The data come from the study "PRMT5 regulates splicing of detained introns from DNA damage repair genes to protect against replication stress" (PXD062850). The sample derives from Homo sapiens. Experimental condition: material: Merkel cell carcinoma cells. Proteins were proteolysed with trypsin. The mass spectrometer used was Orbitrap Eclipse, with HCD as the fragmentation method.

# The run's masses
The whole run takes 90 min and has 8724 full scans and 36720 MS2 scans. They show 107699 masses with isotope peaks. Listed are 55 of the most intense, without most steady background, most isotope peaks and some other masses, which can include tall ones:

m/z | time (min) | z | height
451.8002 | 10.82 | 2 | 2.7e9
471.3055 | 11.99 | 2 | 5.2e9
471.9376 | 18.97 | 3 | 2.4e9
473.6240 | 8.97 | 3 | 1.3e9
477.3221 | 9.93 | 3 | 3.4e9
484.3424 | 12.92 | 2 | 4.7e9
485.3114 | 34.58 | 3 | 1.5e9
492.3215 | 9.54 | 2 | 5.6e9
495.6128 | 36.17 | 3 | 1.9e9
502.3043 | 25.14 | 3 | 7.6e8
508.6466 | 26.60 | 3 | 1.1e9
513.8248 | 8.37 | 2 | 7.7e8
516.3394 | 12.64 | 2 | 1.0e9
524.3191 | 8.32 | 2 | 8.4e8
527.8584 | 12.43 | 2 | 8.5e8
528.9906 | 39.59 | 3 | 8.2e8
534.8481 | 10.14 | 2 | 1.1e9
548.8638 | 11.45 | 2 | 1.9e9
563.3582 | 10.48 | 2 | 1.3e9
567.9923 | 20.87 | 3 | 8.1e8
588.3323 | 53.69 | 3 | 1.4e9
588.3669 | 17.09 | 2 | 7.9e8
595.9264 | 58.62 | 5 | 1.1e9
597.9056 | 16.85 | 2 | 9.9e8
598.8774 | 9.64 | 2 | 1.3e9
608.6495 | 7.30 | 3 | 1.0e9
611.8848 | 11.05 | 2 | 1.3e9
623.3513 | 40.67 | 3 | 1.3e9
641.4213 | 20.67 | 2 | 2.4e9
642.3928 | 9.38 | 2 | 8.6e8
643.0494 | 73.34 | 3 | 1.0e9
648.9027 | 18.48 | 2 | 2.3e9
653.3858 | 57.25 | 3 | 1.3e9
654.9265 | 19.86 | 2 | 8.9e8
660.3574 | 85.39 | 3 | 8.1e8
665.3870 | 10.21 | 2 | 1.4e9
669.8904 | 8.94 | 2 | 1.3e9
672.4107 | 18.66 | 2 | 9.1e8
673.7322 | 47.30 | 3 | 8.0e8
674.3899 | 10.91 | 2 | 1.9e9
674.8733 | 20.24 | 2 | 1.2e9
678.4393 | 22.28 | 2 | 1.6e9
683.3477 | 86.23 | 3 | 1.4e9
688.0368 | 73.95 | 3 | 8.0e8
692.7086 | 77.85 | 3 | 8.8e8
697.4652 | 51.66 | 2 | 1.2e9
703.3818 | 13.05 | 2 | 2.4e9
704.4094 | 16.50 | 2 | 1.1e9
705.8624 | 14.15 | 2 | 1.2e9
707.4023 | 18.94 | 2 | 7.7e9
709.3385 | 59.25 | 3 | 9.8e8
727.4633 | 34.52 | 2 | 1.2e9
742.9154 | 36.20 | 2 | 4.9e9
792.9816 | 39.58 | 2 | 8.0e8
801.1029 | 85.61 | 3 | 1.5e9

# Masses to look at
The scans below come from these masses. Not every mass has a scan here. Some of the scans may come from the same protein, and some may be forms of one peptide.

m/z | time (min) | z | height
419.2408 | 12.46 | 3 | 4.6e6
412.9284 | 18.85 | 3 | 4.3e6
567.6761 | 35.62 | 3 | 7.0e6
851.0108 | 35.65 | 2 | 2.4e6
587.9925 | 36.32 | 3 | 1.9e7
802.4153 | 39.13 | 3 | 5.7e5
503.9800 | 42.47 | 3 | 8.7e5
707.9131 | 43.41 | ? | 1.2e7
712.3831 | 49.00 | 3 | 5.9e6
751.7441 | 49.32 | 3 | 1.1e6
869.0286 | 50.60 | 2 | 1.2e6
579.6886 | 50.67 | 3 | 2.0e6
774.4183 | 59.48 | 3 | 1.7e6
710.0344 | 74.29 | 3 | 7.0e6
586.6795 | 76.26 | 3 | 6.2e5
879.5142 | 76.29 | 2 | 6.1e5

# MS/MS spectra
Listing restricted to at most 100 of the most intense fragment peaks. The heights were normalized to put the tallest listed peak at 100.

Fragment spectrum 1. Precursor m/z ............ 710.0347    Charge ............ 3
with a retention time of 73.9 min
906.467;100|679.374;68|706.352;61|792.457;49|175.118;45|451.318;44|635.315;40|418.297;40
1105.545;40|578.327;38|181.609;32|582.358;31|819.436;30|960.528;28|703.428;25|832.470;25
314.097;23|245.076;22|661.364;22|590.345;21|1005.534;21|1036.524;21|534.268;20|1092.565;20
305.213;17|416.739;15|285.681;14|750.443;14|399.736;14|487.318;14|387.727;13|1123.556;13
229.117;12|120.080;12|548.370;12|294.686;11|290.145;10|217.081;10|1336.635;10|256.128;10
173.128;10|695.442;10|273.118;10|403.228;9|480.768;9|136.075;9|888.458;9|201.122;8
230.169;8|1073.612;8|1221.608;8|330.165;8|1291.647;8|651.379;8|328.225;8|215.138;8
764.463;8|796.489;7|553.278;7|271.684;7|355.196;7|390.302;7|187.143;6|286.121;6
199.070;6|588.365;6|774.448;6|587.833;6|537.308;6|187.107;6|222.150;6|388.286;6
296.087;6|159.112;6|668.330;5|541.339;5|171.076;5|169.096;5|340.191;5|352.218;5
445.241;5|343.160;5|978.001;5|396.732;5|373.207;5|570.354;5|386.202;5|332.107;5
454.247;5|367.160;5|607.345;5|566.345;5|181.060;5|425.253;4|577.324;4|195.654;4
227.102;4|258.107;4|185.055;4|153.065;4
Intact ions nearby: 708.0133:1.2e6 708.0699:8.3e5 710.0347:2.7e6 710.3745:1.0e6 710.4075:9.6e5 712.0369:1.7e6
Fragment annotation:
175.12,y1
290.15,y2
403.23,y3
534.27,y4
635.32,y5
706.35,y6
819.44,y7
906.47,y8
1005.53,y9
1092.57,y10
1221.61,y11
1336.64,y12
418.30,b1
578.33,b2
679.37,b3
792.46,b4
1036.52,b6
1123.56,b7
273.12,y2-NH3
386.20,y3-NH3
888.46,y8-H2O
661.36,b3-H2O
774.45,b4-H2O
1105.55,b7-H2O
1291.65,b9-H2O
390.30,a1
651.38,a3
764.46,a4
159.11,int(SV-CO)
169.10,int(SV-H2O)
173.13,int(SL-CO)
187.11,int(SV)
187.14,int(TL-CO)
199.07,int(ES-H2O)
201.12,int(SL)
215.14,int(TL)
217.08,int(ES)
229.12,int(LD)
245.08,int(DE)
314.10,int(DES-H2O)
330.17,int(TLD)
332.11,int(DES)
373.21,int(SLAT)
305.21,whole tag
First choice: (+304.21)-LC(+57.02)TLDESVSLATMIDR
Reliability: confident

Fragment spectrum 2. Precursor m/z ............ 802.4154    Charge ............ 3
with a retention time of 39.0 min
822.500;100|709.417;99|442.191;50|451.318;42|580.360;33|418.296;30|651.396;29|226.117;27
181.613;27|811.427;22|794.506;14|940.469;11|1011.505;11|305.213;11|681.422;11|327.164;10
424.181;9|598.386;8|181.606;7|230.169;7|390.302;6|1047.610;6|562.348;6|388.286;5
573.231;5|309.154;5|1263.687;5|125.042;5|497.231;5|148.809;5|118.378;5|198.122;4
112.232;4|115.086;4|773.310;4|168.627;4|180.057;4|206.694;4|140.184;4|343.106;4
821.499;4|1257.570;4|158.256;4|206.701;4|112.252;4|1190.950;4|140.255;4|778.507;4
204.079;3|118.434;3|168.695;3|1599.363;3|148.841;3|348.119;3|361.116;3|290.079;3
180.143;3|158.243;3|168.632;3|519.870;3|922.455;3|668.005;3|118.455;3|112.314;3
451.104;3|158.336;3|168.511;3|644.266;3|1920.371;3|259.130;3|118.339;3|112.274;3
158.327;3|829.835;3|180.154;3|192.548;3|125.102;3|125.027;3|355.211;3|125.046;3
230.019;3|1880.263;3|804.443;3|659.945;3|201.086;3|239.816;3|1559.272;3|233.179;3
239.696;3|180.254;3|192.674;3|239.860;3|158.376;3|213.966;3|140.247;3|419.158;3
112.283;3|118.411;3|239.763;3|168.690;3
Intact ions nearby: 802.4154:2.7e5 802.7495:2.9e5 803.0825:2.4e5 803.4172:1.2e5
Fragment annotation:
451.32,y1
580.36,y2
651.40,y3
811.43,y4
940.47,y5
1011.51,y6
1257.57,y8
418.30,b1
709.42,b3
822.50,b4
1047.61,b6
1263.69,b8
562.35,y2-H2O
922.46,y5-H2O
390.30,a1
681.42,a3
794.51,a4
198.12,int(PQ-CO)
201.09,int(AE)
226.12,int(PQ)
290.08,int(EC(+57.02))
309.15,int(PQT-H2O)
327.16,int(PQT)
343.11,int(AEC(+57.02)-H2O)
348.12,int(TDM)
361.12,int(AEC(+57.02))
419.16,int(TDMA)
442.19,int(PQTD)
573.23,int(PQTDM)
644.27,int(PQTDMA)
305.21,whole tag
First choice: (+304.21)-LYQIPQTDMAEC(+57.02)AEK(+304.21)
Reliability: confident

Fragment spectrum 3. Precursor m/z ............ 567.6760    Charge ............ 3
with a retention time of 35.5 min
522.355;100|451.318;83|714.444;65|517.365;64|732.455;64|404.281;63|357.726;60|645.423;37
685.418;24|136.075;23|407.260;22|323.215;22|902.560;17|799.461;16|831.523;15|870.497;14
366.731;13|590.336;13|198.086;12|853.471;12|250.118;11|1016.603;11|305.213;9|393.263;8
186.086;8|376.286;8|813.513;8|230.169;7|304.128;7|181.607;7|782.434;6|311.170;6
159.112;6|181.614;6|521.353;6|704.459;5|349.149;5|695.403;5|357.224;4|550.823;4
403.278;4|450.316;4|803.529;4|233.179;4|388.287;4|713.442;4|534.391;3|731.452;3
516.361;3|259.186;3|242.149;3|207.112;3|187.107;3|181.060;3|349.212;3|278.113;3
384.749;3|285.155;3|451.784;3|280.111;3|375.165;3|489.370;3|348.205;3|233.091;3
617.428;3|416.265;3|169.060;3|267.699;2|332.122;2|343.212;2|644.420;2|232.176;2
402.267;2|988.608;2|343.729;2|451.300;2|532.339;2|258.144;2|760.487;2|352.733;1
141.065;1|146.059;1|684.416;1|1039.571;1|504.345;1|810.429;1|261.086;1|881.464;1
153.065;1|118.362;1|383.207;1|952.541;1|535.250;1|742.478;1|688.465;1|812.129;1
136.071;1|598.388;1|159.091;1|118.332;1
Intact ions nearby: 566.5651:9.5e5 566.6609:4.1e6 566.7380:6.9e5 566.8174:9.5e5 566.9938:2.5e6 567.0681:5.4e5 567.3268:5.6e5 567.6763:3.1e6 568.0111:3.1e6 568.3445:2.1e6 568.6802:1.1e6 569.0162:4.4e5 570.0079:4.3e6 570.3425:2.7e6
Fragment annotation:
451.32,y1
522.36,y2
685.42,y3
343.21,y3++
799.46,y4
870.50,y5
404.28,b1
517.37,b2
645.42,b3
732.46,b4
831.52,b5
902.56,b6
1016.60,b7
504.35,y2-H2O
782.43,y4-NH3
853.47,y5-NH3
952.54,y6-NH3
1039.57,y7-NH3
714.44,b4-H2O
813.51,b5-H2O
376.29,a1
489.37,a2
617.43,a3
704.46,a4
803.53,a5
988.61,a7
159.11,int(SV-CO)
186.09,int(AN)
187.11,int(SV)
242.15,int(IQ)
250.12,int(NY-CO)
258.14,int(SVA)
278.11,int(NY)
285.16,int(VAN)
349.15,int(ANY)
136.08,Y immonium
305.21,whole tag
First choice: (+304.21)-VIQSVANYAK(+304.21)
Reliability: confident

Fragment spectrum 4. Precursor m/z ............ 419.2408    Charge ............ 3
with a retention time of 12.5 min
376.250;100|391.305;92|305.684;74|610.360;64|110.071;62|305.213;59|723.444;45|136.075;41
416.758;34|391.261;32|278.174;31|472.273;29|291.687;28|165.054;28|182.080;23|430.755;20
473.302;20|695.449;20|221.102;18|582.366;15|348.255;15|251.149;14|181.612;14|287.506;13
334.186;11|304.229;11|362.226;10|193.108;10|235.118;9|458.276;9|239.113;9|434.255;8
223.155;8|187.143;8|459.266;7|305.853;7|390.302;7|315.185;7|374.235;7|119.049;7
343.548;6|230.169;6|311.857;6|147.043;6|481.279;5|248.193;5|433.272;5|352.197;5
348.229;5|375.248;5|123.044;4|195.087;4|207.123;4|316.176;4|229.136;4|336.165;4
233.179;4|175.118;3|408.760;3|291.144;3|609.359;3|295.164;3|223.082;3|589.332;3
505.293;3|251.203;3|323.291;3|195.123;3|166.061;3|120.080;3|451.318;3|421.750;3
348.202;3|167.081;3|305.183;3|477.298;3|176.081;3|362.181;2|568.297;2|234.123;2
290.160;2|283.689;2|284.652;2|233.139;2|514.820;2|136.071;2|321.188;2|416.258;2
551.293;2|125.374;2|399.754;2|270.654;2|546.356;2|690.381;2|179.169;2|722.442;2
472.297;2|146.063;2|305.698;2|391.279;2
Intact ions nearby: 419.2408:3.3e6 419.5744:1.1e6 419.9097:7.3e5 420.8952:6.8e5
Fragment annotation:
182.08,y1
295.16,y2
376.25,b1
473.30,b2
610.36,b3
305.68,b3++
723.44,b4
362.23,b4++
430.76,b5++
481.28,b6++
421.75,b5-H2O++
472.27,b6-H2O++
348.26,a1
582.37,a3
695.45,a4
207.12,int(PH-CO)
221.10,int(HT-H2O)
223.16,int(HL-CO)
235.12,int(PH)
239.11,int(HT)
251.15,int(HL)
334.19,int(LHT-H2O)
348.20,int(PHL)
352.20,int(LHT)
110.07,H immonium
136.08,Y immonium
305.21,whole tag
First choice: (+304.21)-APHLHTLY
Reliability: confident

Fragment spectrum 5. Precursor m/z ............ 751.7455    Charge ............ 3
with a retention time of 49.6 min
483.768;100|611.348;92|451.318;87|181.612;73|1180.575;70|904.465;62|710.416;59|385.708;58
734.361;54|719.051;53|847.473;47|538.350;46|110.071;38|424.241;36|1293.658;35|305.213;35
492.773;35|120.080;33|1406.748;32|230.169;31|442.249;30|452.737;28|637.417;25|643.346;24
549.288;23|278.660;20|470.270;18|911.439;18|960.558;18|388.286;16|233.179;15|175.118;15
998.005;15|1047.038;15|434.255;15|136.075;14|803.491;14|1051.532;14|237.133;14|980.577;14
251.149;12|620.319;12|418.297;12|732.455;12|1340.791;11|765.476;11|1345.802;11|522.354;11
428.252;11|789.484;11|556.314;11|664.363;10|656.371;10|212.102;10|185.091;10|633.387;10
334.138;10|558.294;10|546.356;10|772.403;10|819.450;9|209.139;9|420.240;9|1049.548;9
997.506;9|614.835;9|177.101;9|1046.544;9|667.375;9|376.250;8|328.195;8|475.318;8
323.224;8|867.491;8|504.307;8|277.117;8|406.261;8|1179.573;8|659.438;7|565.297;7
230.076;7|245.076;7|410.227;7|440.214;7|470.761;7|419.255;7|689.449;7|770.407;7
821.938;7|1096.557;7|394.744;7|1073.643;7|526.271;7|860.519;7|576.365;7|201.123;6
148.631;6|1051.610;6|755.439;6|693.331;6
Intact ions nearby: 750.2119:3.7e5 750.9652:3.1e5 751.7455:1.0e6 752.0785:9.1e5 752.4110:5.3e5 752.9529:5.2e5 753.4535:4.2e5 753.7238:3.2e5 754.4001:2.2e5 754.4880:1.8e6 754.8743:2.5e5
Fragment annotation:
451.32,y1
611.35,y2
710.42,y3
847.47,y4
424.24,y4++
960.56,y5
1073.64,y6
434.26,b1
620.32,b3
734.36,b4
904.47,b6
1051.53,b7
1180.58,b8
1293.66,b9
1406.75,b10
772.40,b11++
821.94,b12++
406.26,a1
334.14,int(GFE)
110.07,H immonium
120.08,F immonium
305.21,whole tag
First choice: (+304.21)-EGENIGFEIIHVC(+57.02)K(+304.21)
Reliability: confident

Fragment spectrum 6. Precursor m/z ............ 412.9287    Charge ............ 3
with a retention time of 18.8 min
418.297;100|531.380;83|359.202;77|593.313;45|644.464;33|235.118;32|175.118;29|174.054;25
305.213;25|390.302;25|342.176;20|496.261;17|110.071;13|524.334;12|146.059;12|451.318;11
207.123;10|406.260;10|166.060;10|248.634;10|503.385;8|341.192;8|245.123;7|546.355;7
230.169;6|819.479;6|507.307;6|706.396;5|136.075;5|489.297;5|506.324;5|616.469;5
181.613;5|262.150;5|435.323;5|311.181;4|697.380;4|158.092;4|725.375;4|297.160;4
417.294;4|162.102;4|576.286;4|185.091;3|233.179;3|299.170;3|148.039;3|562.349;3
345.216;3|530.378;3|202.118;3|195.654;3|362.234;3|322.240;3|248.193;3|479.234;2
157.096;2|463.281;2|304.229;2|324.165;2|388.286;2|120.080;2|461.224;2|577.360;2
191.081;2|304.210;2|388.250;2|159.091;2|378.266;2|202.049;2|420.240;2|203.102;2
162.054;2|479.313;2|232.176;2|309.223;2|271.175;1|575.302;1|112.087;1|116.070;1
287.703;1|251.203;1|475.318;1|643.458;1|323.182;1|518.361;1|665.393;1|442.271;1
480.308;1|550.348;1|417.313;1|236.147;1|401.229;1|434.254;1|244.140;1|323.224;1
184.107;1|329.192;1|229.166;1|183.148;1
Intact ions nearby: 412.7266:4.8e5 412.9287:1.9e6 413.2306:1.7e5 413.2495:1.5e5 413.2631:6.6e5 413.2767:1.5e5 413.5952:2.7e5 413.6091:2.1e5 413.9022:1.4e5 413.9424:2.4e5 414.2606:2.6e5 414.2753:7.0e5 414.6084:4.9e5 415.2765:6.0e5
Fragment annotation:
175.12,y1
262.15,y2
359.20,y3
496.26,y4
248.63,y4++
593.31,y5
297.16,y5++
706.40,y6
819.48,y7
418.30,b1
531.38,b2
644.46,b3
158.09,y1-NH3
244.14,y2-H2O
245.12,y2-NH3
341.19,y3-H2O
342.18,y3-NH3
479.23,y4-NH3
575.30,y5-H2O
576.29,y5-NH3
479.31,b6-H2O++
390.30,a1
503.39,a2
616.47,a3
157.10,int(PS-CO)
185.09,int(PS)
207.12,int(PH-CO)
235.12,int(PH)
110.07,H immonium
112.09,R-NH3 immonium
305.21,whole tag
First choice: (+304.21)-LLLPHPSR
Reliability: confident

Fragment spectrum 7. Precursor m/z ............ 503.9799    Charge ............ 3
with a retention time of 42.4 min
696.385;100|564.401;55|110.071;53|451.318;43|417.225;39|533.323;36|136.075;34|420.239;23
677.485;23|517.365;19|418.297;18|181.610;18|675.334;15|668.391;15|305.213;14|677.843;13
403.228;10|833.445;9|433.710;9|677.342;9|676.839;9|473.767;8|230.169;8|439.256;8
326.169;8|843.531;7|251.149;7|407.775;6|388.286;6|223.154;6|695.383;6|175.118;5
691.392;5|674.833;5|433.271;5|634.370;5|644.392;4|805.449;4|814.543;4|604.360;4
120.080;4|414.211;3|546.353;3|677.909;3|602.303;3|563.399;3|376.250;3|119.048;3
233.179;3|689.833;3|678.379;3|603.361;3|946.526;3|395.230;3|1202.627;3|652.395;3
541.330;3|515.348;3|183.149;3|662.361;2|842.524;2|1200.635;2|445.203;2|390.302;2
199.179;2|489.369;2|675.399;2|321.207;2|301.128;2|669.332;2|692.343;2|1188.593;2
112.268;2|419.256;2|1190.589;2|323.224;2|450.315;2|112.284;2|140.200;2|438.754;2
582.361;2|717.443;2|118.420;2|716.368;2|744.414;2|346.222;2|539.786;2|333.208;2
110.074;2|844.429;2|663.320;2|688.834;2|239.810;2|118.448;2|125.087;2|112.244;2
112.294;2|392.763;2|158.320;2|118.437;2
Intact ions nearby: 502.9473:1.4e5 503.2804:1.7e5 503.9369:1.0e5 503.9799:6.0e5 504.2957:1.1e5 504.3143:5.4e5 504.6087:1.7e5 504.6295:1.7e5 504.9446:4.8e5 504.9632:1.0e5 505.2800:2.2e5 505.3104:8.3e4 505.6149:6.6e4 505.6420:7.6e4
Fragment annotation:
451.32,y1
564.40,y2
677.49,y3
814.54,y4
407.78,y4++
420.24,b1
533.32,b2
696.39,b3
833.45,b4
417.23,b4++
946.53,b5
473.77,b5++
678.38,b3-H2O
668.39,a3
805.45,a4
223.15,int(HL-CO)
251.15,int(HL)
301.13,int(YH)
414.21,int(LYH)
110.07,H immonium
136.08,Y immonium
305.21,whole tag
First choice: (+304.21)-DLYHLIK(+304.21)
Reliability: likely
Other candidates: (+304.21)-DLYHLLK(+304.21) (unlikely); (+304.21)-DIYHLLK(+304.21) (unlikely)
I/L variants: identical fragment masses.

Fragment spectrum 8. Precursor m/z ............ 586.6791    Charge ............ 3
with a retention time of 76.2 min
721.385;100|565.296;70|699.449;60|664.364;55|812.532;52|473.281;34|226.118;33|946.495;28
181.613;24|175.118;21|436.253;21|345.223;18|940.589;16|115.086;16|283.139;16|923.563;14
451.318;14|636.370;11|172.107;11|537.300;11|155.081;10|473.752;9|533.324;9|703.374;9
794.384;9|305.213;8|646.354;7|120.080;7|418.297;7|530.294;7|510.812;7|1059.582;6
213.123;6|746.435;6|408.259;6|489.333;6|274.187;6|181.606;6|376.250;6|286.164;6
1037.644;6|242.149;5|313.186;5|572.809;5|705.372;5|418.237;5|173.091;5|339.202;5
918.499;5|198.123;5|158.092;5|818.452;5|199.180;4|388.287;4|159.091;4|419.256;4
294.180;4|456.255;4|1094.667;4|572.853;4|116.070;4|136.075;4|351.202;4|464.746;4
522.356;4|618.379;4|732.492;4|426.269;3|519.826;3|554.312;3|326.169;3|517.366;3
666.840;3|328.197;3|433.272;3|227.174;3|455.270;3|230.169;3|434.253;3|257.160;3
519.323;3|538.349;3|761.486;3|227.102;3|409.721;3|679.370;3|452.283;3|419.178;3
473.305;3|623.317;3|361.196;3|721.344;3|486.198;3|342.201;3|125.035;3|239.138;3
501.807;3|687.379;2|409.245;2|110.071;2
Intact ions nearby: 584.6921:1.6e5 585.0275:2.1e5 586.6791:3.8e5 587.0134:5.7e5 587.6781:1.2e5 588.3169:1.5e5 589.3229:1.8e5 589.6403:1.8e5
Fragment annotation:
175.12,y1
274.19,y2
345.22,y3
473.28,y4
699.45,y6
812.53,y7
940.59,y8
1037.64,y9
519.32,y9++
1094.67,y10
436.25,b1
565.30,b2
664.36,b3
721.39,b4
946.50,b6
1059.58,b7
158.09,y1-NH3
257.16,y2-NH3
328.20,y3-NH3
455.27,y4-H2O
456.26,y4-NH3
923.56,y8-NH3
510.81,y9-NH3++
646.35,b3-H2O
703.37,b4-H2O
408.26,a1
537.30,a2
636.37,a3
918.50,a6
155.08,int(GP)
198.12,int(PQ-CO)
199.18,int(LL-CO)
226.12,int(PQ)
227.17,int(LL)
242.15,int(QL)
283.14,int(GPQ)
313.19,int(LQA)
339.20,int(PQL)
426.27,int(LLQA)
452.28,int(PQLL)
305.21,whole tag
519.83,y9++ isotope
First choice: (+304.21)-MEVGPQLLLQAVR
Reliability: confident

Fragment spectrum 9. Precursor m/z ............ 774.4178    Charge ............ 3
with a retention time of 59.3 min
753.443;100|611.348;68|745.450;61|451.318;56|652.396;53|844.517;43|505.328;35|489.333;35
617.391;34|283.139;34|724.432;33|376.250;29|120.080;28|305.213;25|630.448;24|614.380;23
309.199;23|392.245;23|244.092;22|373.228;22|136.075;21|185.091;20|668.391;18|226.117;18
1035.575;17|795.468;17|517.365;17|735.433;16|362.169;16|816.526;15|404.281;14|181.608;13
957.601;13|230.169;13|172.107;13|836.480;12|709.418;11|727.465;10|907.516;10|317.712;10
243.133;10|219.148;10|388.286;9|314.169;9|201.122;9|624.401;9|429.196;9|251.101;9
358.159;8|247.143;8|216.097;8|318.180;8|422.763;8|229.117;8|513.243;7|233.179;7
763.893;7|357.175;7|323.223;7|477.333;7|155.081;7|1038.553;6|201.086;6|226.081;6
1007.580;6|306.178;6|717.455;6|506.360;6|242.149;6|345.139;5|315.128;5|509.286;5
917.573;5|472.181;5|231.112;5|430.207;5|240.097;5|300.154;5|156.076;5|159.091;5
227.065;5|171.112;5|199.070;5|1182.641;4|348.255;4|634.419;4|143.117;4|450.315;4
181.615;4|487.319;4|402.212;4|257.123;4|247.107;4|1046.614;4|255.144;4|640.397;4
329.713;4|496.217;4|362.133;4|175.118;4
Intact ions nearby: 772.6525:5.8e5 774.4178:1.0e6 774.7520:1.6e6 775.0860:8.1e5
Fragment annotation:
451.32,y1
611.35,y2
306.18,y2++
724.43,y3
795.47,y4
1038.55,y6
392.25,b1
505.33,b2
652.40,b3
753.44,b4
907.52,b6
1035.58,b7
1182.64,b8
487.32,b2-H2O
735.43,b4-H2O
477.33,a2
624.40,a3
1007.58,a7
283.14,int(PGQ)
314.17,int(EAL)
315.13,int(NEA)
345.14,int(TNE)
430.21,int(PGQF)
120.08,F immonium
305.21,whole tag
First choice: (+304.21)-SLFTPGQFTNEALC(+57.02)K(+304.21)
Reliability: confident

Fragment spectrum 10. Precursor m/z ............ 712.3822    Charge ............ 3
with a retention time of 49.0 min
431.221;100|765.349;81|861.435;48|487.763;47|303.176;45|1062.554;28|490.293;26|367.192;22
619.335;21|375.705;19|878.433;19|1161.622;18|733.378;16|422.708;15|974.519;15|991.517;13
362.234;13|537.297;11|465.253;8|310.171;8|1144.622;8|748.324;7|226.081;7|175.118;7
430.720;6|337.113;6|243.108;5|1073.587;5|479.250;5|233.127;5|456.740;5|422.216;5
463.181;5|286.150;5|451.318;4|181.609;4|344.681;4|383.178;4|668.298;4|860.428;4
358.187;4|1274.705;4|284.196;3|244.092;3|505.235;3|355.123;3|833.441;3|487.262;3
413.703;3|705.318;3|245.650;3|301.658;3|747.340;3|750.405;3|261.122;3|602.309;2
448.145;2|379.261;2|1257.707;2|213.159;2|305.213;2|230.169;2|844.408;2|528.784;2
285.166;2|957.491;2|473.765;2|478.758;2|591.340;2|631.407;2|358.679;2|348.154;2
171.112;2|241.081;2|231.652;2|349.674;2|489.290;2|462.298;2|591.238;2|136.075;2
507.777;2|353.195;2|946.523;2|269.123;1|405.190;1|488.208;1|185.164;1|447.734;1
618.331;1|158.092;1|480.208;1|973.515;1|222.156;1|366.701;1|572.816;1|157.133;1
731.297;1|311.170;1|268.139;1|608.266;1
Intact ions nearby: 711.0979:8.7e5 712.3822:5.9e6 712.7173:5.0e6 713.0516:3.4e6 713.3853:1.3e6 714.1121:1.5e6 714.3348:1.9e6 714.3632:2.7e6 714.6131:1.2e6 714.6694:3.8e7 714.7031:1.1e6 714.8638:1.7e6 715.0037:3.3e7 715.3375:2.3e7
Fragment annotation:
175.12,y1
303.18,y2
505.24,y4
668.30,y5
765.35,y6
383.18,y6++
878.43,y7
991.52,y8
1062.55,y9
1161.62,y10
1274.71,y11
362.23,b1
490.29,b2
619.34,b3
733.38,b4
861.44,b5
974.52,b6
1073.59,b7
1144.62,b8
1257.71,b9
158.09,y1-NH3
285.17,y2-H2O
286.15,y2-NH3
488.21,y4-NH3
747.34,y6-H2O
748.32,y6-NH3
860.43,y7-H2O
973.52,y8-H2O
602.31,b3-NH3
844.41,b5-NH3
957.49,b6-NH3
462.30,a2
591.34,a3
833.44,a5
946.52,a6
171.11,int(VA)
185.16,int(LV-CO)
213.16,int(LV)
226.08,int(EN-H2O)
233.13,int(PY-CO)
243.11,int(NQ)
244.09,int(EN)
261.12,int(PY)
284.20,int(LVA)
348.15,int(PYS)
463.18,int(PYSD)
591.24,int(PYSDQ)
136.08,Y immonium
305.21,whole tag
First choice: (+304.21)-GQENQLVALIPYSDQR
Reliability: confident

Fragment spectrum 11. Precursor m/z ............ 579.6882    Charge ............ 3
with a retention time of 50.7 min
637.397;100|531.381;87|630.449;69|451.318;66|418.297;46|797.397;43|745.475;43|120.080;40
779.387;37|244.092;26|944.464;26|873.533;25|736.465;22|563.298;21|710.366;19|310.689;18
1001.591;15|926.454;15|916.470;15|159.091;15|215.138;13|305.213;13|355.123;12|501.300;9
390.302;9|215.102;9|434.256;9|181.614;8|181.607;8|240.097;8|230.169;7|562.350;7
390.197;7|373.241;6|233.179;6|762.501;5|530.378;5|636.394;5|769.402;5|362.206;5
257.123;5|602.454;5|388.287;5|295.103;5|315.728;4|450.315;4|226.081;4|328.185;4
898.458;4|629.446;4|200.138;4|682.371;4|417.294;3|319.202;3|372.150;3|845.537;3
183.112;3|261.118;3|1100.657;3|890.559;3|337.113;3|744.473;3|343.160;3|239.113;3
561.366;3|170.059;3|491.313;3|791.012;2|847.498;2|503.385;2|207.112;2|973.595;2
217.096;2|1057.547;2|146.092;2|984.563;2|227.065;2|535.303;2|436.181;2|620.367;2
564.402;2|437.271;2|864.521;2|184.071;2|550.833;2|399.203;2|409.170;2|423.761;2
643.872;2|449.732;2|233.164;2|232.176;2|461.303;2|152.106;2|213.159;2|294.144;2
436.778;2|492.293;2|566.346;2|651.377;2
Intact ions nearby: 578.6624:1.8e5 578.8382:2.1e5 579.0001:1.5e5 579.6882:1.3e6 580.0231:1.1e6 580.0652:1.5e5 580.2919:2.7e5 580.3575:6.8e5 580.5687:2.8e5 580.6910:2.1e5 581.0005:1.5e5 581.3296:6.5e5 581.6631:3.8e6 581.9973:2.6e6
Fragment annotation:
451.32,y1
637.40,y2
319.20,y2++
736.47,y3
864.52,y4
418.30,b1
531.38,b2
630.45,b3
745.48,b4
873.53,b5
1001.59,b6
1100.66,b7
620.37,y2-NH3
310.69,y2-NH3++
847.50,y4-NH3
651.38,y8-H2O++
984.56,b6-NH3
390.30,a1
503.39,a2
602.45,a3
845.54,a5
973.60,a6
213.16,int(LV)
215.10,int(VD)
244.09,int(DQ)
257.12,int(QQ)
328.19,int(LVD)
343.16,int(VDQ)
372.15,int(DQQ)
159.09,W immonium
305.21,whole tag
First choice: (+304.21)-ILVDQQVWK(+304.21)
Reliability: confident

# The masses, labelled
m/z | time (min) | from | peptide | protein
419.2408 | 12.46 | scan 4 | (+304.21)-APHLHTLY | GAK
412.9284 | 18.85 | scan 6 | (+304.21)-LLLPHPSR | NUP160
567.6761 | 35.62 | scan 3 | (+304.21)-VIQSVANYAK(+304.21) | GAK
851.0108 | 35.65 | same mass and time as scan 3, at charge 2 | (+304.21)-VIQSVANYAK(+304.21) | GAK
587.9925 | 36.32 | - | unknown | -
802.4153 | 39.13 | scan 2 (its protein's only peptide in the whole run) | (+304.21)-LYQIPQTDMAEC(+57.02)AEK(+304.21) | NF1 (rests on one peptide)
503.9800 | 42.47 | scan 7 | (+304.21)-DLYHLIK(+304.21) (I or L uncertain) | RPS13 (or a close relative)
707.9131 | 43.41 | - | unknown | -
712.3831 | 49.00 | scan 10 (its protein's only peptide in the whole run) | (+304.21)-GQENQLVALIPYSDQR | TMEM106B (rests on one peptide)
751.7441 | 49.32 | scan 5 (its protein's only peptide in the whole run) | (+304.21)-EGENIGFEIIHVC(+57.02)K(+304.21) | TOP3A (rests on one peptide)
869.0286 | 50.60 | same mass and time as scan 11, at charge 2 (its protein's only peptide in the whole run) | (+304.21)-ILVDQQVWK(+304.21) | FASTKD2 (rests on one peptide)
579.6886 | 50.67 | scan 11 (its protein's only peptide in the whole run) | (+304.21)-ILVDQQVWK(+304.21) | FASTKD2 (rests on one peptide)
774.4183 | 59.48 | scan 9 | (+304.21)-SLFTPGQFTNEALC(+57.02)K(+304.21) | NUP160
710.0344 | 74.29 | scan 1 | (+304.21)-LC(+57.02)TLDESVSLATMIDR | NIF3L1
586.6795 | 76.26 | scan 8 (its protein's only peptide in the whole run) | (+304.21)-MEVGPQLLLQAVR | SLX4 (rests on one peptide)
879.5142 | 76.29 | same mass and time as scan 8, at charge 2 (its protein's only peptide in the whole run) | (+304.21)-MEVGPQLLLQAVR | SLX4 (rests on one peptide)

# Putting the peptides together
- Scans 3 and 4: 2 peptides of Cyclin-G-associated kinase (GAK, O14976). These scans cover residues 396-405 and 479-486 of its 1311 residues.
- Scans 6 and 9: 2 peptides of Nuclear pore complex protein Nup160 (NUP160, Q12769). These scans cover residues 164-171 and 460-474 of its 1436 residues.